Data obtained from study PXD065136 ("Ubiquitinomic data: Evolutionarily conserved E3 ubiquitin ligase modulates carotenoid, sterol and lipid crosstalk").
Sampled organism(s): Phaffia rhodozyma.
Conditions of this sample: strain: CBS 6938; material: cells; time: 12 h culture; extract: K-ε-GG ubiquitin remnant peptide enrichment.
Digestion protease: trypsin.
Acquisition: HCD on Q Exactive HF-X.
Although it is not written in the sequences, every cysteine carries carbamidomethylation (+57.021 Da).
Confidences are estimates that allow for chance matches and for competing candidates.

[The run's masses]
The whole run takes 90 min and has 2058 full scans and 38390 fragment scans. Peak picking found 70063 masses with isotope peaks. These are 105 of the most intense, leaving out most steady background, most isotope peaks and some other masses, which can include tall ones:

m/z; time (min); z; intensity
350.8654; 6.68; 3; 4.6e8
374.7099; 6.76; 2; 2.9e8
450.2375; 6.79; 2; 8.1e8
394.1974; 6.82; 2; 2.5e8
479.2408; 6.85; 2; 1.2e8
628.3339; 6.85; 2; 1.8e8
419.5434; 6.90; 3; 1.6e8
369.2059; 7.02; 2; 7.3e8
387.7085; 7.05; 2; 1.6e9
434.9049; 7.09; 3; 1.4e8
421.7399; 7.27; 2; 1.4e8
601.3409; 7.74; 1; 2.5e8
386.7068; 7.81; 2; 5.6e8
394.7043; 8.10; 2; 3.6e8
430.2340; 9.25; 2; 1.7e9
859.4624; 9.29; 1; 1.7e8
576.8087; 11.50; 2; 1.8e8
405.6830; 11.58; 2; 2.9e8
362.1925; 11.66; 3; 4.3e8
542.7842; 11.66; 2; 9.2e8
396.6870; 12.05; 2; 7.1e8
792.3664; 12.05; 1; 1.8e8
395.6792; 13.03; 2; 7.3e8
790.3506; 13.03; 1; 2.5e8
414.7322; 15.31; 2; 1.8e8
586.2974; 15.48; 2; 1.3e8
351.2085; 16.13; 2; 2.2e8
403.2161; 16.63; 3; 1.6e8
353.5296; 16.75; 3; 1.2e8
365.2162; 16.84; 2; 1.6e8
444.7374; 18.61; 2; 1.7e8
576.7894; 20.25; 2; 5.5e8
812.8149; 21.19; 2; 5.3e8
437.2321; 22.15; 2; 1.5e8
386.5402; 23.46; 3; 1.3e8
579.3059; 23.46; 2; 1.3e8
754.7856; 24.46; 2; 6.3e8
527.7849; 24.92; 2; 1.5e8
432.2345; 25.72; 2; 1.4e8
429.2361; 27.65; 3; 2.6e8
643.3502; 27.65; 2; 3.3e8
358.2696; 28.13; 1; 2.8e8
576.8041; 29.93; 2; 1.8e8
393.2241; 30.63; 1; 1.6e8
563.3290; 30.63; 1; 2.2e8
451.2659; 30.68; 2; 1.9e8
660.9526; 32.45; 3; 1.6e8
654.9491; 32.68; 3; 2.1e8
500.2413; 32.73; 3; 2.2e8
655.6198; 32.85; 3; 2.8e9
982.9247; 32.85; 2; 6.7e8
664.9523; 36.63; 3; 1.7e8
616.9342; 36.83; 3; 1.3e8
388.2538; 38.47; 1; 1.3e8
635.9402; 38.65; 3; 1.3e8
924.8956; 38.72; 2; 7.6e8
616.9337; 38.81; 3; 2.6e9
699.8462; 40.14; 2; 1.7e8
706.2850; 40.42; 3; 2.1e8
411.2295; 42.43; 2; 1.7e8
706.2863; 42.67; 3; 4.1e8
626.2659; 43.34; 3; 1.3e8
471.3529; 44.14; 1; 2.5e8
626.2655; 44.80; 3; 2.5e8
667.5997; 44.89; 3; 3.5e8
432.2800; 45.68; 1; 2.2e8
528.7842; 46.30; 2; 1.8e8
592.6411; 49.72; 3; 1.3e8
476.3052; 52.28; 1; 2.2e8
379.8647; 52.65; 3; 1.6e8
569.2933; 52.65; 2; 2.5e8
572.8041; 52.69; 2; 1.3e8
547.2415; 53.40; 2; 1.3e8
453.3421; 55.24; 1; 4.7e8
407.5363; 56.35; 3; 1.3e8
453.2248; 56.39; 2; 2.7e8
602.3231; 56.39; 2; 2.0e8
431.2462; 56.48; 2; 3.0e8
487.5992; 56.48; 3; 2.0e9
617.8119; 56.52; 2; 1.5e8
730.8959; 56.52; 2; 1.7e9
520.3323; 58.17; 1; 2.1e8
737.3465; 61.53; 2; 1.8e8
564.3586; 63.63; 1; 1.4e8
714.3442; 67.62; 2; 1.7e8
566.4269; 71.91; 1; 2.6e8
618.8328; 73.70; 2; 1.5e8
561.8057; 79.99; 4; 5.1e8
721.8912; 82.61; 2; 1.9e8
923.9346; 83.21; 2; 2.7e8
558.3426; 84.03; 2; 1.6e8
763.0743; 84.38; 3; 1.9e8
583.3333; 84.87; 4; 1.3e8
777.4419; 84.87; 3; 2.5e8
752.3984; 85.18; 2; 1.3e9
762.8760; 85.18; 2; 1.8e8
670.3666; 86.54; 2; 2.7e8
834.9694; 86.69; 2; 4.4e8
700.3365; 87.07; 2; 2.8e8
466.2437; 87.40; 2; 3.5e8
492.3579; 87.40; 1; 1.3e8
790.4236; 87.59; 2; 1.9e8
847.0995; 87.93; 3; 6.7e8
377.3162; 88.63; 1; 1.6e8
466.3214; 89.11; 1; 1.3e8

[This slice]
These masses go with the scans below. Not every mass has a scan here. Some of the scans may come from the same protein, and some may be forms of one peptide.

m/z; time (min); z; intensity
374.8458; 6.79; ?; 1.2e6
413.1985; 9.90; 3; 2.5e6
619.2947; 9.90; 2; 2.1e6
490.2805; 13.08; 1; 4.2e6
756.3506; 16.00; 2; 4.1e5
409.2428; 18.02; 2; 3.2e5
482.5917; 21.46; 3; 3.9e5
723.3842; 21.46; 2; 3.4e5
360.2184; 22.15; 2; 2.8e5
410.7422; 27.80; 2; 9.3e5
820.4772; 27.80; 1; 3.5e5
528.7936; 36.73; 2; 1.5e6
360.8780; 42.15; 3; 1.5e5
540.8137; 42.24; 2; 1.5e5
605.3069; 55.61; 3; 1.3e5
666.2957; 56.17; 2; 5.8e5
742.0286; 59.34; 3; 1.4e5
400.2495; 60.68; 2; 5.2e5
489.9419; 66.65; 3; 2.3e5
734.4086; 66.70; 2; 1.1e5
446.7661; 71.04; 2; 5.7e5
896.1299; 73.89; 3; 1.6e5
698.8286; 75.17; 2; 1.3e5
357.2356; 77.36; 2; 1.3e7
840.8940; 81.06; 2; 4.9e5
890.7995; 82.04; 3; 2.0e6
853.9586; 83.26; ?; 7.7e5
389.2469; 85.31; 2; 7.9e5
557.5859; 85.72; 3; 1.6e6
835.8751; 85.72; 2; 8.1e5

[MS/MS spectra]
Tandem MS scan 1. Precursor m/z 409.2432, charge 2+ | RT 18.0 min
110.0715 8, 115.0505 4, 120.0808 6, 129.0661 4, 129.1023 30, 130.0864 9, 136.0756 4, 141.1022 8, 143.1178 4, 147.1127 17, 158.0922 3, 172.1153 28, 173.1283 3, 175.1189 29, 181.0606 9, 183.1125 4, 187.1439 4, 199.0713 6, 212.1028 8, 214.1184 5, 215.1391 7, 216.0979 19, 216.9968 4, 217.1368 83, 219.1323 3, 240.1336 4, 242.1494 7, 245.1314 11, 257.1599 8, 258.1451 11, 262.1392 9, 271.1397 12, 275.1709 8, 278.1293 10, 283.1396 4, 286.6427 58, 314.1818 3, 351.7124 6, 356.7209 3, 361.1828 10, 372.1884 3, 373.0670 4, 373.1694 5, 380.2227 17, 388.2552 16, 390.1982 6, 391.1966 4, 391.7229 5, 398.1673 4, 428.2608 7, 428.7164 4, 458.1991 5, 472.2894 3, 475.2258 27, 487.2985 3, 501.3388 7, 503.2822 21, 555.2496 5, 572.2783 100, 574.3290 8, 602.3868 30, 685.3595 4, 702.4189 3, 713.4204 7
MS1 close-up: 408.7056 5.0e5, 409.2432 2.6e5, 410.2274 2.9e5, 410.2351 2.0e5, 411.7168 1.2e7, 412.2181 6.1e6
Candidates:
- SQTILQK 0.99
Peak labels:
mz,ion
129.1023,y1-H2O
130.0864,y1-NH3
147.1127,y1
199.0713,b2-NH3
216.0979,b2
257.1599,y2-H2O
258.1451,y2-NH3
275.1709,y2
356.7209,y6-H2O++
388.2552,y3
501.3388,y4
602.3868,y5
713.4204,y6-NH3

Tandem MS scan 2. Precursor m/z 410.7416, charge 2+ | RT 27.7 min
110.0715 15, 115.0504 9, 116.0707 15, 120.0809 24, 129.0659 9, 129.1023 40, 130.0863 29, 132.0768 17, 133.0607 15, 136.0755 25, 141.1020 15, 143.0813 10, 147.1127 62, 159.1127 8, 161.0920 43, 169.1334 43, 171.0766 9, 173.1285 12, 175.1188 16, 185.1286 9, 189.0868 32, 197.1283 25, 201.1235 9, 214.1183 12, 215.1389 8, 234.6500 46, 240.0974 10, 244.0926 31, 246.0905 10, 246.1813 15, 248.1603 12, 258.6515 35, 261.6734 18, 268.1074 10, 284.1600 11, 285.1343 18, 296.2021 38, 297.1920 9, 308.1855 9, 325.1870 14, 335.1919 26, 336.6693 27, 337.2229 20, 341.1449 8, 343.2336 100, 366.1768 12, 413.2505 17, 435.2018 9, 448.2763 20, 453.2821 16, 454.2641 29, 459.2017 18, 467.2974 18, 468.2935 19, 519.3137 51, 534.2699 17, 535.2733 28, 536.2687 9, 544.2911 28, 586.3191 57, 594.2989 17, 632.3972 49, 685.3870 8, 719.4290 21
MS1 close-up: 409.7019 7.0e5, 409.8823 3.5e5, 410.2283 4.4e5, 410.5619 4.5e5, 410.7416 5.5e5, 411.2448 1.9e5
Candidates:
- TSLALSTK 0.99
Peak labels:
mz,ion
129.1023,y1-H2O
130.0863,y1-NH3
147.1127,y1
161.0920,a2
171.0766,b2-H2O
189.0868,b2
248.1603,y2
284.1600,b3-H2O
308.1855,y6-NH3++
335.1919,y3
448.2763,y4
519.3137,y5
632.3972,y6
719.4290,y7

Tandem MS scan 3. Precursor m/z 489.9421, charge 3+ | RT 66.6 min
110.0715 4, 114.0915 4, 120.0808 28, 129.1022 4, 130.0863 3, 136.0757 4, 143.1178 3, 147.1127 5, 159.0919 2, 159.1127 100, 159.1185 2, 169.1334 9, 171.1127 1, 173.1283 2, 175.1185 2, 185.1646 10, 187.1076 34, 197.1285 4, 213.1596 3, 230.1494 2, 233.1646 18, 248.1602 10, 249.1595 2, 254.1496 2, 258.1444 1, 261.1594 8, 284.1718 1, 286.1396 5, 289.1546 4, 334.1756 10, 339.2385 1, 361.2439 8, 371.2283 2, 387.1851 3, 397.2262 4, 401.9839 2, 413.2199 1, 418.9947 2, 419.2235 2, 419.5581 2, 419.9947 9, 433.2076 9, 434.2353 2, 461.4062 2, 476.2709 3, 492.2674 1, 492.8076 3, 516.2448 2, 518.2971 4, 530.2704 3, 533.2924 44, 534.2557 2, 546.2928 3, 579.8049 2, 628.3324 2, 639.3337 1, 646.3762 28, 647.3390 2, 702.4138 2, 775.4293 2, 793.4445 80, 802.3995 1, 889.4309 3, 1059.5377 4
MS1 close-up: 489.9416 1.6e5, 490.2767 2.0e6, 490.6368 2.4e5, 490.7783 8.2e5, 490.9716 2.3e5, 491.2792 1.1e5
Candidates:
- IVPVGLSYFHAHK 0.90
Peak labels:
mz,ion
110.0715,immonium H
120.0808,immonium F
129.1022,y1-H2O
130.0863,y1-NH3
136.0757,immonium Y
147.1127,y1
185.1646,a2
213.1596,b2
284.1718,y2
419.2235,y11+++
419.5581,y11+++ 13C
492.2674,y4
530.2704,y9++
579.8049,y10++
628.3324,y11++
639.3337,y5
802.3995,y6
889.4309,y7
1059.5377,y9
Probable second peptide in the scan: SVFLGDITK, charge 2, m/z 490.28; its peaks: b2 187.1076, y2 248.1602, b3 334.1756, y3 361.2439, y4 476.2709, y5 533.2924, y6 646.3762, y7 793.4445

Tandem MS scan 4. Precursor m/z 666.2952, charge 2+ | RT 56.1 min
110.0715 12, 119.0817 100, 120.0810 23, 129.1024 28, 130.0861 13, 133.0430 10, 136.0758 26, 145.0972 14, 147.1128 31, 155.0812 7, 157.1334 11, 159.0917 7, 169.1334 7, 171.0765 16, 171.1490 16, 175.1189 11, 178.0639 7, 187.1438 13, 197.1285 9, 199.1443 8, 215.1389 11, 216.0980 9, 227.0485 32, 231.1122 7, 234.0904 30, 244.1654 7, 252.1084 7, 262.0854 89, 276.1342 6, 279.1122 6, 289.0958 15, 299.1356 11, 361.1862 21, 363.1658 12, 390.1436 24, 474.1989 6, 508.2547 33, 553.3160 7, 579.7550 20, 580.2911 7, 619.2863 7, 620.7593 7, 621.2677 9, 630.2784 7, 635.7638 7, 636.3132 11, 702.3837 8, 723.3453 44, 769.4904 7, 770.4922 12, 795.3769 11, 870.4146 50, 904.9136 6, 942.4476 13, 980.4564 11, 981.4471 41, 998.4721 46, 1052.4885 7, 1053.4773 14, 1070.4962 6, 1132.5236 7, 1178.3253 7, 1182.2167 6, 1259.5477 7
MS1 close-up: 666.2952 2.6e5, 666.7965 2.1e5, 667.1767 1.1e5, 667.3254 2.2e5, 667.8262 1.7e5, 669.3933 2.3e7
Candidates: none found

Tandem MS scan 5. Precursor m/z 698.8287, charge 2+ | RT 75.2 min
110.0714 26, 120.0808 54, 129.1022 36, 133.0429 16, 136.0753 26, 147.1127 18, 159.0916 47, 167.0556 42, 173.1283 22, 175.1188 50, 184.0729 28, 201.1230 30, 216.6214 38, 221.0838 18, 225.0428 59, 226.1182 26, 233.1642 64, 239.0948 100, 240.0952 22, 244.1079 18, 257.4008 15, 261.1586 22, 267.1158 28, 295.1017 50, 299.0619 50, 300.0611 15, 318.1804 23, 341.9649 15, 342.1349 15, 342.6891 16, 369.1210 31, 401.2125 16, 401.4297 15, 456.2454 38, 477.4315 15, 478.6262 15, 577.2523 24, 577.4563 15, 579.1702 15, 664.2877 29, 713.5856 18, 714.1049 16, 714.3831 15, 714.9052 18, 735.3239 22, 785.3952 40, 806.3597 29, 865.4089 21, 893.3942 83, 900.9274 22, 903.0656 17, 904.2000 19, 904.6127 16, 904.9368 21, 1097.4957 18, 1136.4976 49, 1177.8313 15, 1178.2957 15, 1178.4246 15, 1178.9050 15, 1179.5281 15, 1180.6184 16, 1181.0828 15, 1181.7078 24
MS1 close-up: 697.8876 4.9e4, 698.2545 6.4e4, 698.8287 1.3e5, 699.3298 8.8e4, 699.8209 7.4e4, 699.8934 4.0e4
Candidates:
- LFGWSAASSAEDR 0.99
Peak labels:
mz,ion
120.0808,immonium F
159.0916,immonium W
175.1188,y1
233.1642,a2
261.1586,b2
318.1804,b3
577.2523,y5
664.2877,y6
735.3239,y7
806.3597,y8
893.3942,y9
1136.4976,y11

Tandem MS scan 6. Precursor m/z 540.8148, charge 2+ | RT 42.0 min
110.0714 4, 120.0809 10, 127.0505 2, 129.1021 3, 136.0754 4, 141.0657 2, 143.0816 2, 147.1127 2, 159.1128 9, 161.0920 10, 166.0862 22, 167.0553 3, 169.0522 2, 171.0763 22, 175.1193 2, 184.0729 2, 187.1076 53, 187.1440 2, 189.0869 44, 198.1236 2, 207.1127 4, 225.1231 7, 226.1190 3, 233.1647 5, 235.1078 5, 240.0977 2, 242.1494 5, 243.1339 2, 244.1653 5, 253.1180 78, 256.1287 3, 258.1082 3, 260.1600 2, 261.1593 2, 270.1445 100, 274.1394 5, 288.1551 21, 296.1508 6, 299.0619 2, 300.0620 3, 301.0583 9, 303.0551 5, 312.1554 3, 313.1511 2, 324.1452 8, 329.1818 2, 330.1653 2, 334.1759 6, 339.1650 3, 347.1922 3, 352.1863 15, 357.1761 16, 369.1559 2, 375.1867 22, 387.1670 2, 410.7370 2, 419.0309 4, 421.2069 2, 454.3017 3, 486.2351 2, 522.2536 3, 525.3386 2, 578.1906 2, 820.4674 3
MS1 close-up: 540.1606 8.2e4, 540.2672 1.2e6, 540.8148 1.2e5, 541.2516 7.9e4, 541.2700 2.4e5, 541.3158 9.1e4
Candidates:
- FLSAHAPLPK 0.90
Peak labels:
mz,ion
110.0714,immonium H
120.0809,immonium F
129.1021,y1-H2O
147.1127,y1
233.1647,a2
244.1653,y2
261.1593,b2
410.7370,y8++
454.3017,y4
525.3386,y5
820.4674,y8

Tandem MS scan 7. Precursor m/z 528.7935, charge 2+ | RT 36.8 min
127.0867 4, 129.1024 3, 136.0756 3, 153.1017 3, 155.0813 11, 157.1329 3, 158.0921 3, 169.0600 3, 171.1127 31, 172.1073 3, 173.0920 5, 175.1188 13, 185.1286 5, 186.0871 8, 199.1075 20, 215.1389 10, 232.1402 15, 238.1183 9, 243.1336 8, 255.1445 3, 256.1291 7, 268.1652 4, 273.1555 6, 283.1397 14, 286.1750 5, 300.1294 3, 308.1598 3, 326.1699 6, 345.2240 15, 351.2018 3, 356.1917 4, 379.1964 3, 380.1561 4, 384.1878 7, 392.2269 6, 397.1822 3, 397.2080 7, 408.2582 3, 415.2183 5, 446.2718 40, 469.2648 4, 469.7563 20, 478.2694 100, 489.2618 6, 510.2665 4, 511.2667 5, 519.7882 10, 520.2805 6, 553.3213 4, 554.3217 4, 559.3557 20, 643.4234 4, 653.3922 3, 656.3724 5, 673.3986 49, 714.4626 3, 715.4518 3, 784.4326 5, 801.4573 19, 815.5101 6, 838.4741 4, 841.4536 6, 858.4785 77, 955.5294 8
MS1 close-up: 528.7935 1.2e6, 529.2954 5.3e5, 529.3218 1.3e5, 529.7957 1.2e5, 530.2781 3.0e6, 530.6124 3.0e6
Candidates:
- TPGQNLTLGR 0.99
Peak labels:
mz,ion
127.0867,int. PG-CO
155.0813,int. PG
158.0921,y1-NH3
171.1127,a2
175.1188,y1
186.0871,int. GQ
199.1075,b2
215.1389,int. LT
232.1402,y2
238.1183,b3-H2O
256.1291,b3
283.1397,int. PGQ
300.1294,int. GQN
345.2240,y3
356.1917,a4
384.1878,b4
392.2269,y7-H2O++
397.1822,int. PGQN
446.2718,y4
469.2648,y9-H2O++
469.7563,y9-NH3++
478.2694,y9++
510.2665,int. PGQNL
519.7882,precursor-H2O++
520.2805,precursor-NH3++
559.3557,y5
656.3724,y6-NH3
673.3986,y6
784.4326,y7-NH3
801.4573,y7
841.4536,y8-NH3
858.4785,y8
955.5294,y9

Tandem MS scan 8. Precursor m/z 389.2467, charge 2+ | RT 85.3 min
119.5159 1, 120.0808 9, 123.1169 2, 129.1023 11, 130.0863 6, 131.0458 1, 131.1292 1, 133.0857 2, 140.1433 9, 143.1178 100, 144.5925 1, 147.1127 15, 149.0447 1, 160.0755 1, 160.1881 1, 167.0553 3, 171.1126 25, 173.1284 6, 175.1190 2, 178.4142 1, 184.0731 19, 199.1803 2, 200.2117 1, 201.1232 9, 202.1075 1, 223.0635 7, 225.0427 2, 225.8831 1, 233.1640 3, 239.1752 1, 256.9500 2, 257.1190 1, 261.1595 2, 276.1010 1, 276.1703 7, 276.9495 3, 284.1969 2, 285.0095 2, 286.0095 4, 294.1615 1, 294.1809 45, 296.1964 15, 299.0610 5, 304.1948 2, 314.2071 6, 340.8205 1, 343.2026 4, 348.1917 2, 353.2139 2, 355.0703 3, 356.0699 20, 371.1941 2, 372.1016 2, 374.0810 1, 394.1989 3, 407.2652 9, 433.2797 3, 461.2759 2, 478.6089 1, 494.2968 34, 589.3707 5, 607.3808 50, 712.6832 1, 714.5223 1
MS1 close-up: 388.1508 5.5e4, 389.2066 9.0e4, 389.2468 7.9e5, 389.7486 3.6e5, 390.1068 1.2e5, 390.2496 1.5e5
Candidates:
- GLLSIFK 0.95
Peak labels:
mz,ion
120.0808,immonium F
129.1023,y1-H2O
130.0863,y1-NH3
143.1178,a2
147.1127,y1
171.1126,b2
173.1284,int. LS-CO
201.1232,int. LS
233.1640,int. IF-CO
261.1595,int. IF
276.1703,y2-H2O
284.1969,b3
294.1809,y2
296.1964,int. LLS-H2O
304.1948,y5++
314.2071,int. LLS
348.1917,int. SIF
353.2139,b4-H2O
407.2652,y3
461.2759,int. LSIF
494.2968,y4
589.3707,y5-H2O
607.3808,y5

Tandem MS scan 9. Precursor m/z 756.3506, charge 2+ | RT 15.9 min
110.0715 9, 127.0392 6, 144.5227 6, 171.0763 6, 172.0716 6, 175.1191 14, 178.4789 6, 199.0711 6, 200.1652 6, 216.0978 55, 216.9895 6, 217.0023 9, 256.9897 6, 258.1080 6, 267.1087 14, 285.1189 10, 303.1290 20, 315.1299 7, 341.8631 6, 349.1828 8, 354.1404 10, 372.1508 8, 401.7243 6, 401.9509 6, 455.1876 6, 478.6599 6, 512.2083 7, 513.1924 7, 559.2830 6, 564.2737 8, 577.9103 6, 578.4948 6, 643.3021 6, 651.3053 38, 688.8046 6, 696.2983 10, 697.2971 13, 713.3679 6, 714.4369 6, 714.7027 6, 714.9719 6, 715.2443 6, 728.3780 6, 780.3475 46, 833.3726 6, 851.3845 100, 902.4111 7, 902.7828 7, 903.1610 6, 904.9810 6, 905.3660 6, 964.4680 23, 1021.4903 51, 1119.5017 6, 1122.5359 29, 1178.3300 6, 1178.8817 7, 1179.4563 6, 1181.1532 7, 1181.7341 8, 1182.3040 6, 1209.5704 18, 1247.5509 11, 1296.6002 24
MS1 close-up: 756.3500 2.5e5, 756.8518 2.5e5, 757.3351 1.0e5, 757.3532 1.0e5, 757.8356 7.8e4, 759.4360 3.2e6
Candidates:
- TNSSTGIAESTNSSR 0.99
Peak labels:
mz,ion
175.1191,y1
199.0711,b2-NH3
216.0978,b2
285.1189,b3-H2O
303.1290,b3
349.1828,y3
372.1508,b4-H2O
564.2737,y5
643.3021,b7-H2O
651.3053,y6
780.3475,y7
833.3726,y8-H2O
851.3845,y8
964.4680,y9
1021.4903,y10
1122.5359,y11
1209.5704,y12
1296.6002,y13

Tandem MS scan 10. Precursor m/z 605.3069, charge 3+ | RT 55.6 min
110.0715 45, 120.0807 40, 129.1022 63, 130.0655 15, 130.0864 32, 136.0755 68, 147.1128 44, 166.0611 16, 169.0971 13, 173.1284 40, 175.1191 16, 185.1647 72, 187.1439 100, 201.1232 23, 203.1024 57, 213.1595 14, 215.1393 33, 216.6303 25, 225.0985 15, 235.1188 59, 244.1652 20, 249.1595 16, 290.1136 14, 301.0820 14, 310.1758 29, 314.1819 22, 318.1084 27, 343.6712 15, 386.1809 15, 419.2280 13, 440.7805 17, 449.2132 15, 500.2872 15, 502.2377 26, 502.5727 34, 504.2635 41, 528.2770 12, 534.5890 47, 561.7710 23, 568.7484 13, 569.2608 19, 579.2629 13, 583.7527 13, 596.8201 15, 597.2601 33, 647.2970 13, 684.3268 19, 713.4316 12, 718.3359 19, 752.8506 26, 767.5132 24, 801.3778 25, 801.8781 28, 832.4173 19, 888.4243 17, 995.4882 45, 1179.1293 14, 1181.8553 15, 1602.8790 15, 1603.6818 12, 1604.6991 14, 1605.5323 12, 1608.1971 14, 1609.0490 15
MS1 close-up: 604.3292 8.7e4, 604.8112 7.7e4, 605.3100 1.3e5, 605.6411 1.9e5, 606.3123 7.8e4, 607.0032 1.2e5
Candidates:
- VLPHVDQHGMYGAVYK 0.90
Peak labels:
mz,ion
110.0715,immonium H
129.1022,y1-H2O
130.0864,y1-NH3
136.0755,immonium Y
147.1128,y1
185.1647,a2
213.1595,b2
310.1758,y2
449.2132,int. PHVD
502.2377,y13+++
502.5727,y13+++ 13C
534.5890,y14+++
684.3268,y12++
752.8506,y13++
801.3778,y14++
801.8781,y14++ 13C
888.4243,y8

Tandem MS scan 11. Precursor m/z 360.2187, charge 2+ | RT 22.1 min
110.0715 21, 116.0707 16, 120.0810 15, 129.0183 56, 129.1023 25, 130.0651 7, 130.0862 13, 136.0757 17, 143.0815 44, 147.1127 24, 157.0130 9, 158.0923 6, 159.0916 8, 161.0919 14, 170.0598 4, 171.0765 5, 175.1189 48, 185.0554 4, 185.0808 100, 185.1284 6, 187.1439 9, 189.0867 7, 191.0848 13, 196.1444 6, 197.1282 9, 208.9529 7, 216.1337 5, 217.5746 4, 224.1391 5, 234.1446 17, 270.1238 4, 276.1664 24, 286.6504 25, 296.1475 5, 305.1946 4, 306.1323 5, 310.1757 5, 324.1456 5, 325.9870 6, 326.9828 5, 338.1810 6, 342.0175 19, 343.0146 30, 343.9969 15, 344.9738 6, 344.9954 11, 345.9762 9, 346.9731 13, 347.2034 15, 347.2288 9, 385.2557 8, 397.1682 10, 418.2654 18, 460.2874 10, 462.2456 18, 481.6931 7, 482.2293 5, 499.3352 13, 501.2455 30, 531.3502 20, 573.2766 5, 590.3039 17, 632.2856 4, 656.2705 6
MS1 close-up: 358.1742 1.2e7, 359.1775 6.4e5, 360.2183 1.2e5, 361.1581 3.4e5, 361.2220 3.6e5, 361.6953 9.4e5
Candidates:
- STLALSK 0.85
- none of these 0.15
Peak labels:
mz,ion
129.1023,y1-H2O
130.0862,y1-NH3
147.1127,y1
161.0919,a2
171.0765,b2-H2O
189.0867,b2
216.1337,y2-H2O
234.1446,y2
347.2288,y3
418.2654,y4
531.3502,y5

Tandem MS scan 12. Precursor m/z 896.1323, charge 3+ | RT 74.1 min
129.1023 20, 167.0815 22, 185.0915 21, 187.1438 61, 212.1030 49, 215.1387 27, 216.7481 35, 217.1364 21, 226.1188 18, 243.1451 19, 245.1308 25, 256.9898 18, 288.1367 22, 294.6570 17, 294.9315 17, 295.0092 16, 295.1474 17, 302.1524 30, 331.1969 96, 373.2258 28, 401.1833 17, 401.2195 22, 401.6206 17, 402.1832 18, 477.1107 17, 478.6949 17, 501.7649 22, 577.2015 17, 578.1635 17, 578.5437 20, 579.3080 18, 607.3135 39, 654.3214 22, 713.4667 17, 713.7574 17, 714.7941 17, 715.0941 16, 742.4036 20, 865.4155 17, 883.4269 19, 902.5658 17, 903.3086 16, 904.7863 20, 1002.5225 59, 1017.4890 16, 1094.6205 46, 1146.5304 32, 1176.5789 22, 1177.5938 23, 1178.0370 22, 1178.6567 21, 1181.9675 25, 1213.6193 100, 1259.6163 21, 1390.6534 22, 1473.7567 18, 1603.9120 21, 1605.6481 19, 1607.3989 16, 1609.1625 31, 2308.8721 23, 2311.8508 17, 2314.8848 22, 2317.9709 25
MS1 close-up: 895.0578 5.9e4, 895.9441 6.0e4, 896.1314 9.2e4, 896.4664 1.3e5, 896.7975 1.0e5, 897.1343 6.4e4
Candidates:
- TINKPLTSM(ox)SSPSIPNPSWTTVPSK 0.60
- none of these 0.40
Peak labels:
mz,ion
129.1023,y1-H2O
187.1438,a2
215.1387,b2
331.1969,y3
501.7649,b9++
607.3135,y11++
1002.5225,b9
1176.5789,b11
1213.6193,y11
1473.7567,b14

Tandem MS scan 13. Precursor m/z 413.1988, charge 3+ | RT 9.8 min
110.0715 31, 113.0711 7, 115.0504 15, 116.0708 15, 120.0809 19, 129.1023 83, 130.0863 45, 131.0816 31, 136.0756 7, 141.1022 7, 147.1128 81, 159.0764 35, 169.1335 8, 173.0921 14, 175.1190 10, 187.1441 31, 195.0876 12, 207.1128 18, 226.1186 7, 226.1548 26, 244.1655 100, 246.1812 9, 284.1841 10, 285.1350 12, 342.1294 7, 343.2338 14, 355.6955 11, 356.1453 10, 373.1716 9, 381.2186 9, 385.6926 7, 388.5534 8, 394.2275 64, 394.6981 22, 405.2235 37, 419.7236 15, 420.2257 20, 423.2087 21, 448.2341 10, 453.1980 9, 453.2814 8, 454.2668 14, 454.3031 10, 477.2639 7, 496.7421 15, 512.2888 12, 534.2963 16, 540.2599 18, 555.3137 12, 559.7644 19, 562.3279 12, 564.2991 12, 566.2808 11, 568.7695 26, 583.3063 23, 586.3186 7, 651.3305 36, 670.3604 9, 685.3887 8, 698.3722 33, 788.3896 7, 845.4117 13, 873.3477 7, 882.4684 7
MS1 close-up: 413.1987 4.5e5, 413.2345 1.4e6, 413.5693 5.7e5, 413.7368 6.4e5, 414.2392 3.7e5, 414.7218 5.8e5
Candidates:
- TGSFGHSSGSSVK 0.99
Peak labels:
mz,ion
110.0715,immonium H
120.0809,immonium F
129.1023,y1-H2O
130.0863,y1-NH3
131.0816,a2
147.1128,y1
159.0764,b2
246.1812,y2
385.6926,y8-H2O++
394.6981,y8++
423.2087,y9++
477.2639,y5
496.7421,y10++
540.2599,y11++
559.7644,y12-H2O++
564.2991,y6
568.7695,y12++
651.3305,y7
788.3896,y8
845.4117,y9
Probable second peptide in the scan: KDEPIPK, charge 2, m/z 413.74; its peaks: y2 244.1655, b3 373.1716, y4 454.3031, b5 583.3063, y6 698.3722

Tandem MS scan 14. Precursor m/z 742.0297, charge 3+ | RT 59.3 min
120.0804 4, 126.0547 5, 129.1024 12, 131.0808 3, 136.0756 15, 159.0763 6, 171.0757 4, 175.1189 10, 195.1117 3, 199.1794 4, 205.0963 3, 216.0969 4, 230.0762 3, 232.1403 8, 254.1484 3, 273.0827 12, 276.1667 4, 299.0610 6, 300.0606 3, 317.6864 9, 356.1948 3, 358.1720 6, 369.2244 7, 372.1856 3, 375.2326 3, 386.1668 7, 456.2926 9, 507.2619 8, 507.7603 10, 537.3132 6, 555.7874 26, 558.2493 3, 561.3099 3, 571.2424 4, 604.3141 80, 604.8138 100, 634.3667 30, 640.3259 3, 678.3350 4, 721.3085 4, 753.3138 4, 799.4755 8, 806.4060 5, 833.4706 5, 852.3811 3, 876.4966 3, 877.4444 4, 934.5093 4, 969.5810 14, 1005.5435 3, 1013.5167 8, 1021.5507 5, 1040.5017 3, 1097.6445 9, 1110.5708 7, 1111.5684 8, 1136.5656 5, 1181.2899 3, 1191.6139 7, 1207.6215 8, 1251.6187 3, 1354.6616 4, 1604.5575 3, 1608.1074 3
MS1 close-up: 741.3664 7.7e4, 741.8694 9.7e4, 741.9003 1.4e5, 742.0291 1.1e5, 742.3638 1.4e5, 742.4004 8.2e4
Candidates:
- QSAYSYAVYGEEK(gg)PPAPPR 0.99
Peak labels:
mz,ion
136.0756,immonium Y
175.1189,y1
216.0969,b2
317.6864,y6++
369.2244,y3
537.3132,y5
634.3667,y6
753.3138,b7-H2O
852.3811,b8-H2O
876.4966,y7
1005.5435,y8
1191.6139,y10
1354.6616,y11

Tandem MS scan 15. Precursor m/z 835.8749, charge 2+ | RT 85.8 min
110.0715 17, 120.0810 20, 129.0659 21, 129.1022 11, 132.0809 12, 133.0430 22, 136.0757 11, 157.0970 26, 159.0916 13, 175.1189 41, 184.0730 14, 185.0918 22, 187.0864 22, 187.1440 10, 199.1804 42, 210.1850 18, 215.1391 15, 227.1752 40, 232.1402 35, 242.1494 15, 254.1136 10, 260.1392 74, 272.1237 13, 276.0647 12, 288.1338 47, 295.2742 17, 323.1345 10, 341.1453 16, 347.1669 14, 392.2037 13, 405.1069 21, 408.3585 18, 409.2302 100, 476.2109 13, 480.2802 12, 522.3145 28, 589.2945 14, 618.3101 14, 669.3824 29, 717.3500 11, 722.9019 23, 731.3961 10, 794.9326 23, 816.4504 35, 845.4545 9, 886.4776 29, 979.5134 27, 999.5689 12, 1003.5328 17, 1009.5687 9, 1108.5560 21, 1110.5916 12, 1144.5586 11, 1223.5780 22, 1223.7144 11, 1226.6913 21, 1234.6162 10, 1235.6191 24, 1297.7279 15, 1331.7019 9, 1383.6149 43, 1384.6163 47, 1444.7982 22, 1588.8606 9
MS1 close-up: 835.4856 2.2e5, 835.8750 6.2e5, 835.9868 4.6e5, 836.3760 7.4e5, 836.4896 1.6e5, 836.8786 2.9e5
Candidates:
- TWCDEYFFLPHR 0.99
Peak labels:
mz,ion
110.0715,immonium H
120.0810,immonium F
133.0430,immonium C(cam)
136.0757,immonium Y
159.0916,immonium W
175.1189,y1
260.1392,a2
288.1338,b2
392.2037,y3-NH3
405.1069,int. CDE
409.2302,y3
522.3145,y4
669.3824,y5
816.4504,y6
979.5134,y7
1108.5560,y8
1223.5780,y9
1383.6149,y10
1384.6163,y10 13C

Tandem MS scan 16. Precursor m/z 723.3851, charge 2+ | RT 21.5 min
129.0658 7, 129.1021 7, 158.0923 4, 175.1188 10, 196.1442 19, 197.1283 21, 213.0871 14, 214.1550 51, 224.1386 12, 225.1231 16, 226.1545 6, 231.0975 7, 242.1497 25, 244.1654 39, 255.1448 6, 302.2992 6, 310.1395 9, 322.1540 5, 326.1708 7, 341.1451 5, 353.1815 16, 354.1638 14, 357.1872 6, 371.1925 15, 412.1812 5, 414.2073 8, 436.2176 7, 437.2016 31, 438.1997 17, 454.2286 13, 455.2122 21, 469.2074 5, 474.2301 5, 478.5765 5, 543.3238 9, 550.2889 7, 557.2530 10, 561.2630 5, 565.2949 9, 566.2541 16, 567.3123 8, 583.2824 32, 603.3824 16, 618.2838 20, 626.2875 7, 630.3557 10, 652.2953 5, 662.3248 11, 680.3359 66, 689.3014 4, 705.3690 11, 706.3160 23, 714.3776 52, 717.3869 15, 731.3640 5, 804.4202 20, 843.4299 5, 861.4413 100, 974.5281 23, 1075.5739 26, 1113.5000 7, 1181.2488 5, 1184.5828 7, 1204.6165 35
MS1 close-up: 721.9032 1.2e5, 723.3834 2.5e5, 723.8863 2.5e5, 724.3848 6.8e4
Candidates:
- QIETLGSSSGK(gg)PK 0.99
Peak labels:
mz,ion
129.1021,y1-H2O
213.0871,int. ET-H2O
214.1550,a2
224.1386,b2-H2O
225.1231,b2-NH3
226.1545,y2-H2O
231.0975,int. ET
242.1497,b2
244.1654,y2
353.1815,b3-H2O
354.1638,b3-NH3
371.1925,b3
454.2286,b4-H2O
455.2122,b4-NH3
474.2301,int. SSGK(gg)
543.3238,y4
567.3123,b5-H2O
630.3557,y5
714.3776,precursor-H2O++
717.3869,y6
804.4202,y7
843.4299,y8-H2O
861.4413,y8
974.5281,y9
1075.5739,y10
1184.5828,b11-H2O
1204.6165,y11

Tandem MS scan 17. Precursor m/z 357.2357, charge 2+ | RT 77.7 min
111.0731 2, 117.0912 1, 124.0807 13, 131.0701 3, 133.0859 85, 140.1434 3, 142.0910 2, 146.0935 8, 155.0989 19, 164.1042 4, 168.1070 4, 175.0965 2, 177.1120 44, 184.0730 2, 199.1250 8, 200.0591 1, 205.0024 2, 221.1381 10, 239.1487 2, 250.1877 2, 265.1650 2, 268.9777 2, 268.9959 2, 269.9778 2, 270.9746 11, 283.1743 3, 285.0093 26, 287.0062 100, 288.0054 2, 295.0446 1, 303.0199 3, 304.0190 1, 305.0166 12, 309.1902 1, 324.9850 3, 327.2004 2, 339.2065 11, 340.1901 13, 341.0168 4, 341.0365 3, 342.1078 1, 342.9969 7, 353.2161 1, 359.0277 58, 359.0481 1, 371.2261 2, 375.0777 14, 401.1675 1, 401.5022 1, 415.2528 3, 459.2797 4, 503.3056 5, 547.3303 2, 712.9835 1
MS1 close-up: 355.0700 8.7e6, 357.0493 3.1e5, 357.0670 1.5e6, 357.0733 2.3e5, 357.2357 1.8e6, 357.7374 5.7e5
Candidates: unidentified

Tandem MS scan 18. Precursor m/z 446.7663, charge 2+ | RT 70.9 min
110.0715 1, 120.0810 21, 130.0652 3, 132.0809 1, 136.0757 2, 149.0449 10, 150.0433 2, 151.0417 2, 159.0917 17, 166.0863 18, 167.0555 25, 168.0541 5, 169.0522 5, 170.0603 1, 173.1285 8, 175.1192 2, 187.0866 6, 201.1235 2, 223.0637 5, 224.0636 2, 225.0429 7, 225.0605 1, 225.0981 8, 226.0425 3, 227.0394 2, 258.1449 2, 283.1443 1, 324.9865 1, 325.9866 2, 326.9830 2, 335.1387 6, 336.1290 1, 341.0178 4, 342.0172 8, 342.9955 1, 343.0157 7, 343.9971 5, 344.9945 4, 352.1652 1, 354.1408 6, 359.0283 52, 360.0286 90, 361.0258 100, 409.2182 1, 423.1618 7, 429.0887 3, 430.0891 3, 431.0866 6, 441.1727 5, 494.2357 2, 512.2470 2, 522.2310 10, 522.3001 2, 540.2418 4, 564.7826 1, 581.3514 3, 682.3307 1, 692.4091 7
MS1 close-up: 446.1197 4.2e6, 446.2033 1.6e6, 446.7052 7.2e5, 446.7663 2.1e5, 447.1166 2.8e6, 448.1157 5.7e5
Candidates:
- SLGLLAYR 0.90
Peak labels:
mz,ion
136.0757,immonium Y
173.1285,a2
175.1192,y1
201.1235,b2
258.1449,b3
409.2182,y3
522.3001,y4
692.4091,y6

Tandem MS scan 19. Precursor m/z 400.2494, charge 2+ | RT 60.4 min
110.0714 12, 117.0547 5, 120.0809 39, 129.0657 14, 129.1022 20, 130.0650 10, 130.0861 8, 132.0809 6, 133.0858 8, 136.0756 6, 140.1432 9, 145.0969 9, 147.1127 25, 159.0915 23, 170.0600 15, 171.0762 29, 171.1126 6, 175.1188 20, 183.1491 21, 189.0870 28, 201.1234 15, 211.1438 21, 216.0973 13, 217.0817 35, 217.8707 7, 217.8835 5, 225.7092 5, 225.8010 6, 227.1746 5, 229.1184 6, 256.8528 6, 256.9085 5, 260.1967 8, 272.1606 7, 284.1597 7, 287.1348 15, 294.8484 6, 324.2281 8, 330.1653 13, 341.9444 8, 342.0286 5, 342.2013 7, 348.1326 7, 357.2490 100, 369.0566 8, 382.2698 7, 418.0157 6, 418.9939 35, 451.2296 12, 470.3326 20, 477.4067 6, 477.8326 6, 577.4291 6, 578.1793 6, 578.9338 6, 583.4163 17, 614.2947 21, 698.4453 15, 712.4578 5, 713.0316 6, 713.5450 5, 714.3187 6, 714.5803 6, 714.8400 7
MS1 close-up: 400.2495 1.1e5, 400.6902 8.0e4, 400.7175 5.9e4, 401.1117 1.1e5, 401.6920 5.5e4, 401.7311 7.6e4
Candidates:
- TDLLPLK 0.99
Peak labels:
mz,ion
129.1022,y1-H2O
130.0861,y1-NH3
147.1127,y1
189.0870,a2
217.0817,b2
260.1967,y2
324.2281,int. LLP
330.1653,b3
342.2013,int. DLL
357.2490,y3
470.3326,y4
583.4163,y5
698.4453,y6

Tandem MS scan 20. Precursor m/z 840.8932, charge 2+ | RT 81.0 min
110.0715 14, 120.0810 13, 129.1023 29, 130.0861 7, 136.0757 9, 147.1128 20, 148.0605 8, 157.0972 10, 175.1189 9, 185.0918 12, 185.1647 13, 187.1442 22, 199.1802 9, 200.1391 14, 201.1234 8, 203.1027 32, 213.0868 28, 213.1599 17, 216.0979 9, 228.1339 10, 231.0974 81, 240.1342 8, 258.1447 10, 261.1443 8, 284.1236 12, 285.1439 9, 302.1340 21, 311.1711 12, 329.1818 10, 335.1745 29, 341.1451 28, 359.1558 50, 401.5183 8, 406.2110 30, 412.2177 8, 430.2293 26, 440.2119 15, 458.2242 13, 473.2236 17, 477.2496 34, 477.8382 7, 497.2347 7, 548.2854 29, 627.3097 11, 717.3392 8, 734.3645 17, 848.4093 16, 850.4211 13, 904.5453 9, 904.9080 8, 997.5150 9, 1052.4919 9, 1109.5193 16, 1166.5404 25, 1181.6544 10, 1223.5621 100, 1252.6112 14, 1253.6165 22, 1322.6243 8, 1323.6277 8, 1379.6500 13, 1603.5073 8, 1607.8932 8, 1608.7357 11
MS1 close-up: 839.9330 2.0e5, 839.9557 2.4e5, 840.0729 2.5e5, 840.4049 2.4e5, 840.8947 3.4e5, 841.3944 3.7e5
Candidates:
- TEAGVGGGGFNWAAAGMK 0.99
Peak labels:
mz,ion
120.0810,immonium F
129.1023,y1-H2O
130.0861,y1-NH3
147.1128,y1
157.0972,int. GV
203.1027,a2
213.0868,b2-H2O
228.1339,int. AGV
231.0974,b2
284.1236,b3-H2O
302.1340,b3
335.1745,y3
341.1451,b4-H2O
359.1558,b4
406.2110,y4
430.2293,a5
440.2119,b5-H2O
458.2242,b5
477.2496,y5
497.2347,b6-H2O
548.2854,y6
717.3392,y7-NH3
734.3645,y7
848.4093,y8
1052.4919,y10
1109.5193,y11
1166.5404,y12
1223.5621,y13
1322.6243,y14
1323.6277,y14 13C
1379.6500,y15

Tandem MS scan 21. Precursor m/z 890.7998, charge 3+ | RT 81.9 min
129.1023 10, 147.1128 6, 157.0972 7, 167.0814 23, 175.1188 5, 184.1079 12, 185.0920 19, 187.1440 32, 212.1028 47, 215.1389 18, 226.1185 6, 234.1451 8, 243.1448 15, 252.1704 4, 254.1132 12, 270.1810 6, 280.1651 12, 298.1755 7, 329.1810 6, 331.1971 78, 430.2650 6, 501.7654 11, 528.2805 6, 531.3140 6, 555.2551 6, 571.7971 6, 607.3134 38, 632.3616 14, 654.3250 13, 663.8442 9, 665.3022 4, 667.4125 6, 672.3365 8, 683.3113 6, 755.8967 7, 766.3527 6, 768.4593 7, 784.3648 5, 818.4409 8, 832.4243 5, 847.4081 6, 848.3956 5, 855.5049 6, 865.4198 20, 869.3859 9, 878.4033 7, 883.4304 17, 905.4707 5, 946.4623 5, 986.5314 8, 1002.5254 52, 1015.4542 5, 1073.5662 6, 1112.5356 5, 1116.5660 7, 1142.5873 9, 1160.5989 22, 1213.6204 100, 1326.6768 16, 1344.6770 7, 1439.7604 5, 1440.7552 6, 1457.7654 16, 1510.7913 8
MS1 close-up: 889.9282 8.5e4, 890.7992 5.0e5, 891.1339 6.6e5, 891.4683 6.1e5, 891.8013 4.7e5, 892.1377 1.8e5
Candidates:
- TINKPLTSMSSPSIPNPSWTTVPSK 0.99
Peak labels:
mz,ion
129.1023,y1-H2O
147.1128,y1
157.0972,y3-H2O++
167.0814,int. SP-H2O
184.1079,int. PN-CO
185.0920,int. SP
187.1440,a2
212.1028,int. PN
215.1389,b2
234.1451,y2
243.1448,int. NK
280.1651,int. PSI-H2O
298.1755,int. PSI
329.1810,b3
331.1971,y3
430.2650,y4
501.7654,y9++
528.2805,b10-H2O++
531.3140,y5
571.7971,b11-H2O++
607.3134,y11++
632.3616,y6
667.4125,b6
672.3365,int. PSWTTV
683.3113,int. PNPSWT
755.8967,y14++
768.4593,b7
818.4409,y7
905.4707,y8
986.5314,b9
1002.5254,y9
1073.5662,b10
1116.5660,y10
1142.5873,b11-H2O
1160.5989,b11
1213.6204,y11
1326.6768,b13-H2O
1344.6770,b13
1439.7604,b14-H2O
1440.7552,b14-H2O 13C
1457.7654,b14
1510.7913,y14

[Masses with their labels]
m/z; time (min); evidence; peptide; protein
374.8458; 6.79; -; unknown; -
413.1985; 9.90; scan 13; TGSFGHSSGSSVK; Nuclear pore complex protein Nup153 (A0A0F7STS7)
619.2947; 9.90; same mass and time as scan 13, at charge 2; TGSFGHSSGSSVK; Nuclear pore complex protein Nup153 (A0A0F7STS7)
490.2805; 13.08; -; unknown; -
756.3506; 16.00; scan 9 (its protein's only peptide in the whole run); TNSSTGIAESTNSSR; Cyclin-dependent protein kinase regulator (A0A0F7SVN9) (rests on one peptide)
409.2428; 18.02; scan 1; SQTILQK; Nuclear pore complex protein Nup153 (A0A0F7STS7)
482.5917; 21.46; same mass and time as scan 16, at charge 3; QIETLGSSSGK(gg)PK; Peptidyl-prolyl cis-trans isomerase (A0A0F7SQI1)
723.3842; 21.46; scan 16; QIETLGSSSGK(gg)PK; Peptidyl-prolyl cis-trans isomerase (A0A0F7SQI1)
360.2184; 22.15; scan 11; STLALSK; Glycerol-3-phosphate o-acyltransferase (A0A0F7SPP9)
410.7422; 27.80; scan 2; TSLALSTK; Nuclear pore complex protein Nup153 (A0A0F7STS7)
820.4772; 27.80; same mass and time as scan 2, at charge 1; TSLALSTK; Nuclear pore complex protein Nup153 (A0A0F7STS7)
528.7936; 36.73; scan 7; TPGQNLTLGR; Glycerol-3-phosphate o-acyltransferase (A0A0F7SPP9)
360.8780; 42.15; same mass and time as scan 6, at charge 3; FLSAHAPLPK; Nuclear pore complex protein Nup153 (A0A0F7STS7)
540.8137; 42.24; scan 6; FLSAHAPLPK; Nuclear pore complex protein Nup153 (A0A0F7STS7)
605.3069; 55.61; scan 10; VLPHVDQHGMYGAVYK; Glycerol-3-phosphate o-acyltransferase (A0A0F7SPP9)
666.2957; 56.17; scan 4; unknown; -
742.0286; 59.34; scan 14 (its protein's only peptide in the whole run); QSAYSYAVYGEEK(gg)PPAPPR; Immunoglobulin-like fold (A0A0F7SH54) (rests on one peptide)
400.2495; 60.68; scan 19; TDLLPLK; Glycerol-3-phosphate o-acyltransferase (A0A0F7SPP9)
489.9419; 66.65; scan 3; IVPVGLSYFHAHK; Glycerol-3-phosphate o-acyltransferase (A0A0F7SPP9)
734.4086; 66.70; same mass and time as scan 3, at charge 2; IVPVGLSYFHAHK; Glycerol-3-phosphate o-acyltransferase (A0A0F7SPP9)
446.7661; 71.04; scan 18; SLGLLAYR; Glycerol-3-phosphate o-acyltransferase (A0A0F7SPP9)
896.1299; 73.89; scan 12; TINKPLTSM(ox)SSPSIPNPSWTTVPSK (uncertain); Nuclear pore complex protein Nup153 (A0A0F7STS7), if the peptide is right
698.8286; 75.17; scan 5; LFGWSAASSAEDR; Glycerol-3-phosphate o-acyltransferase (A0A0F7SPP9)
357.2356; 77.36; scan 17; unknown; -
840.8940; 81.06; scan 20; TEAGVGGGGFNWAAAGMK; Nuclear pore complex protein Nup153 (A0A0F7STS7)
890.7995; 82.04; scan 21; TINKPLTSMSSPSIPNPSWTTVPSK; Nuclear pore complex protein Nup153 (A0A0F7STS7)
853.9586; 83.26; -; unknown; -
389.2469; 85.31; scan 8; GLLSIFK; Peptidyl-prolyl cis-trans isomerase (A0A0F7SQI1)
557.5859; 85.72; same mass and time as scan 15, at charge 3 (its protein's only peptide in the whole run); TWCDEYFFLPHR; coproporphyrinogen oxidase (A0A0F7SW30) (rests on one peptide)
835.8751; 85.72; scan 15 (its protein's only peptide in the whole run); TWCDEYFFLPHR; coproporphyrinogen oxidase (A0A0F7SW30) (rests on one peptide)

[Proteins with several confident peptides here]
- Scans 1, 2, 6, 13, 20 and 21: 6 peptides of Nuclear pore complex protein Nup153 (A0A0F7STS7, Phaffia rhodozyma). These scans cover residues 114-123, 181-187, 448-455, 680-704, 780-792 and 952-969 of its 1068 residues. Scan 12 may belong here too.
- Scans 3, 5, 7, 10, 11, 18 and 19: 7 peptides of Glycerol-3-phosphate o-acyltransferase (A0A0F7SPP9, Phaffia rhodozyma). These scans cover residues 176-182, 236-251, 271-277, 298-310, 380-389, 444-451 and 653-665 of its 784 residues.
- Scans 8 and 16: 2 peptides of Peptidyl-prolyl cis-trans isomerase (A0A0F7SQI1, Phaffia rhodozyma). These scans cover residues 2-8 and 175-187 of its 207 residues.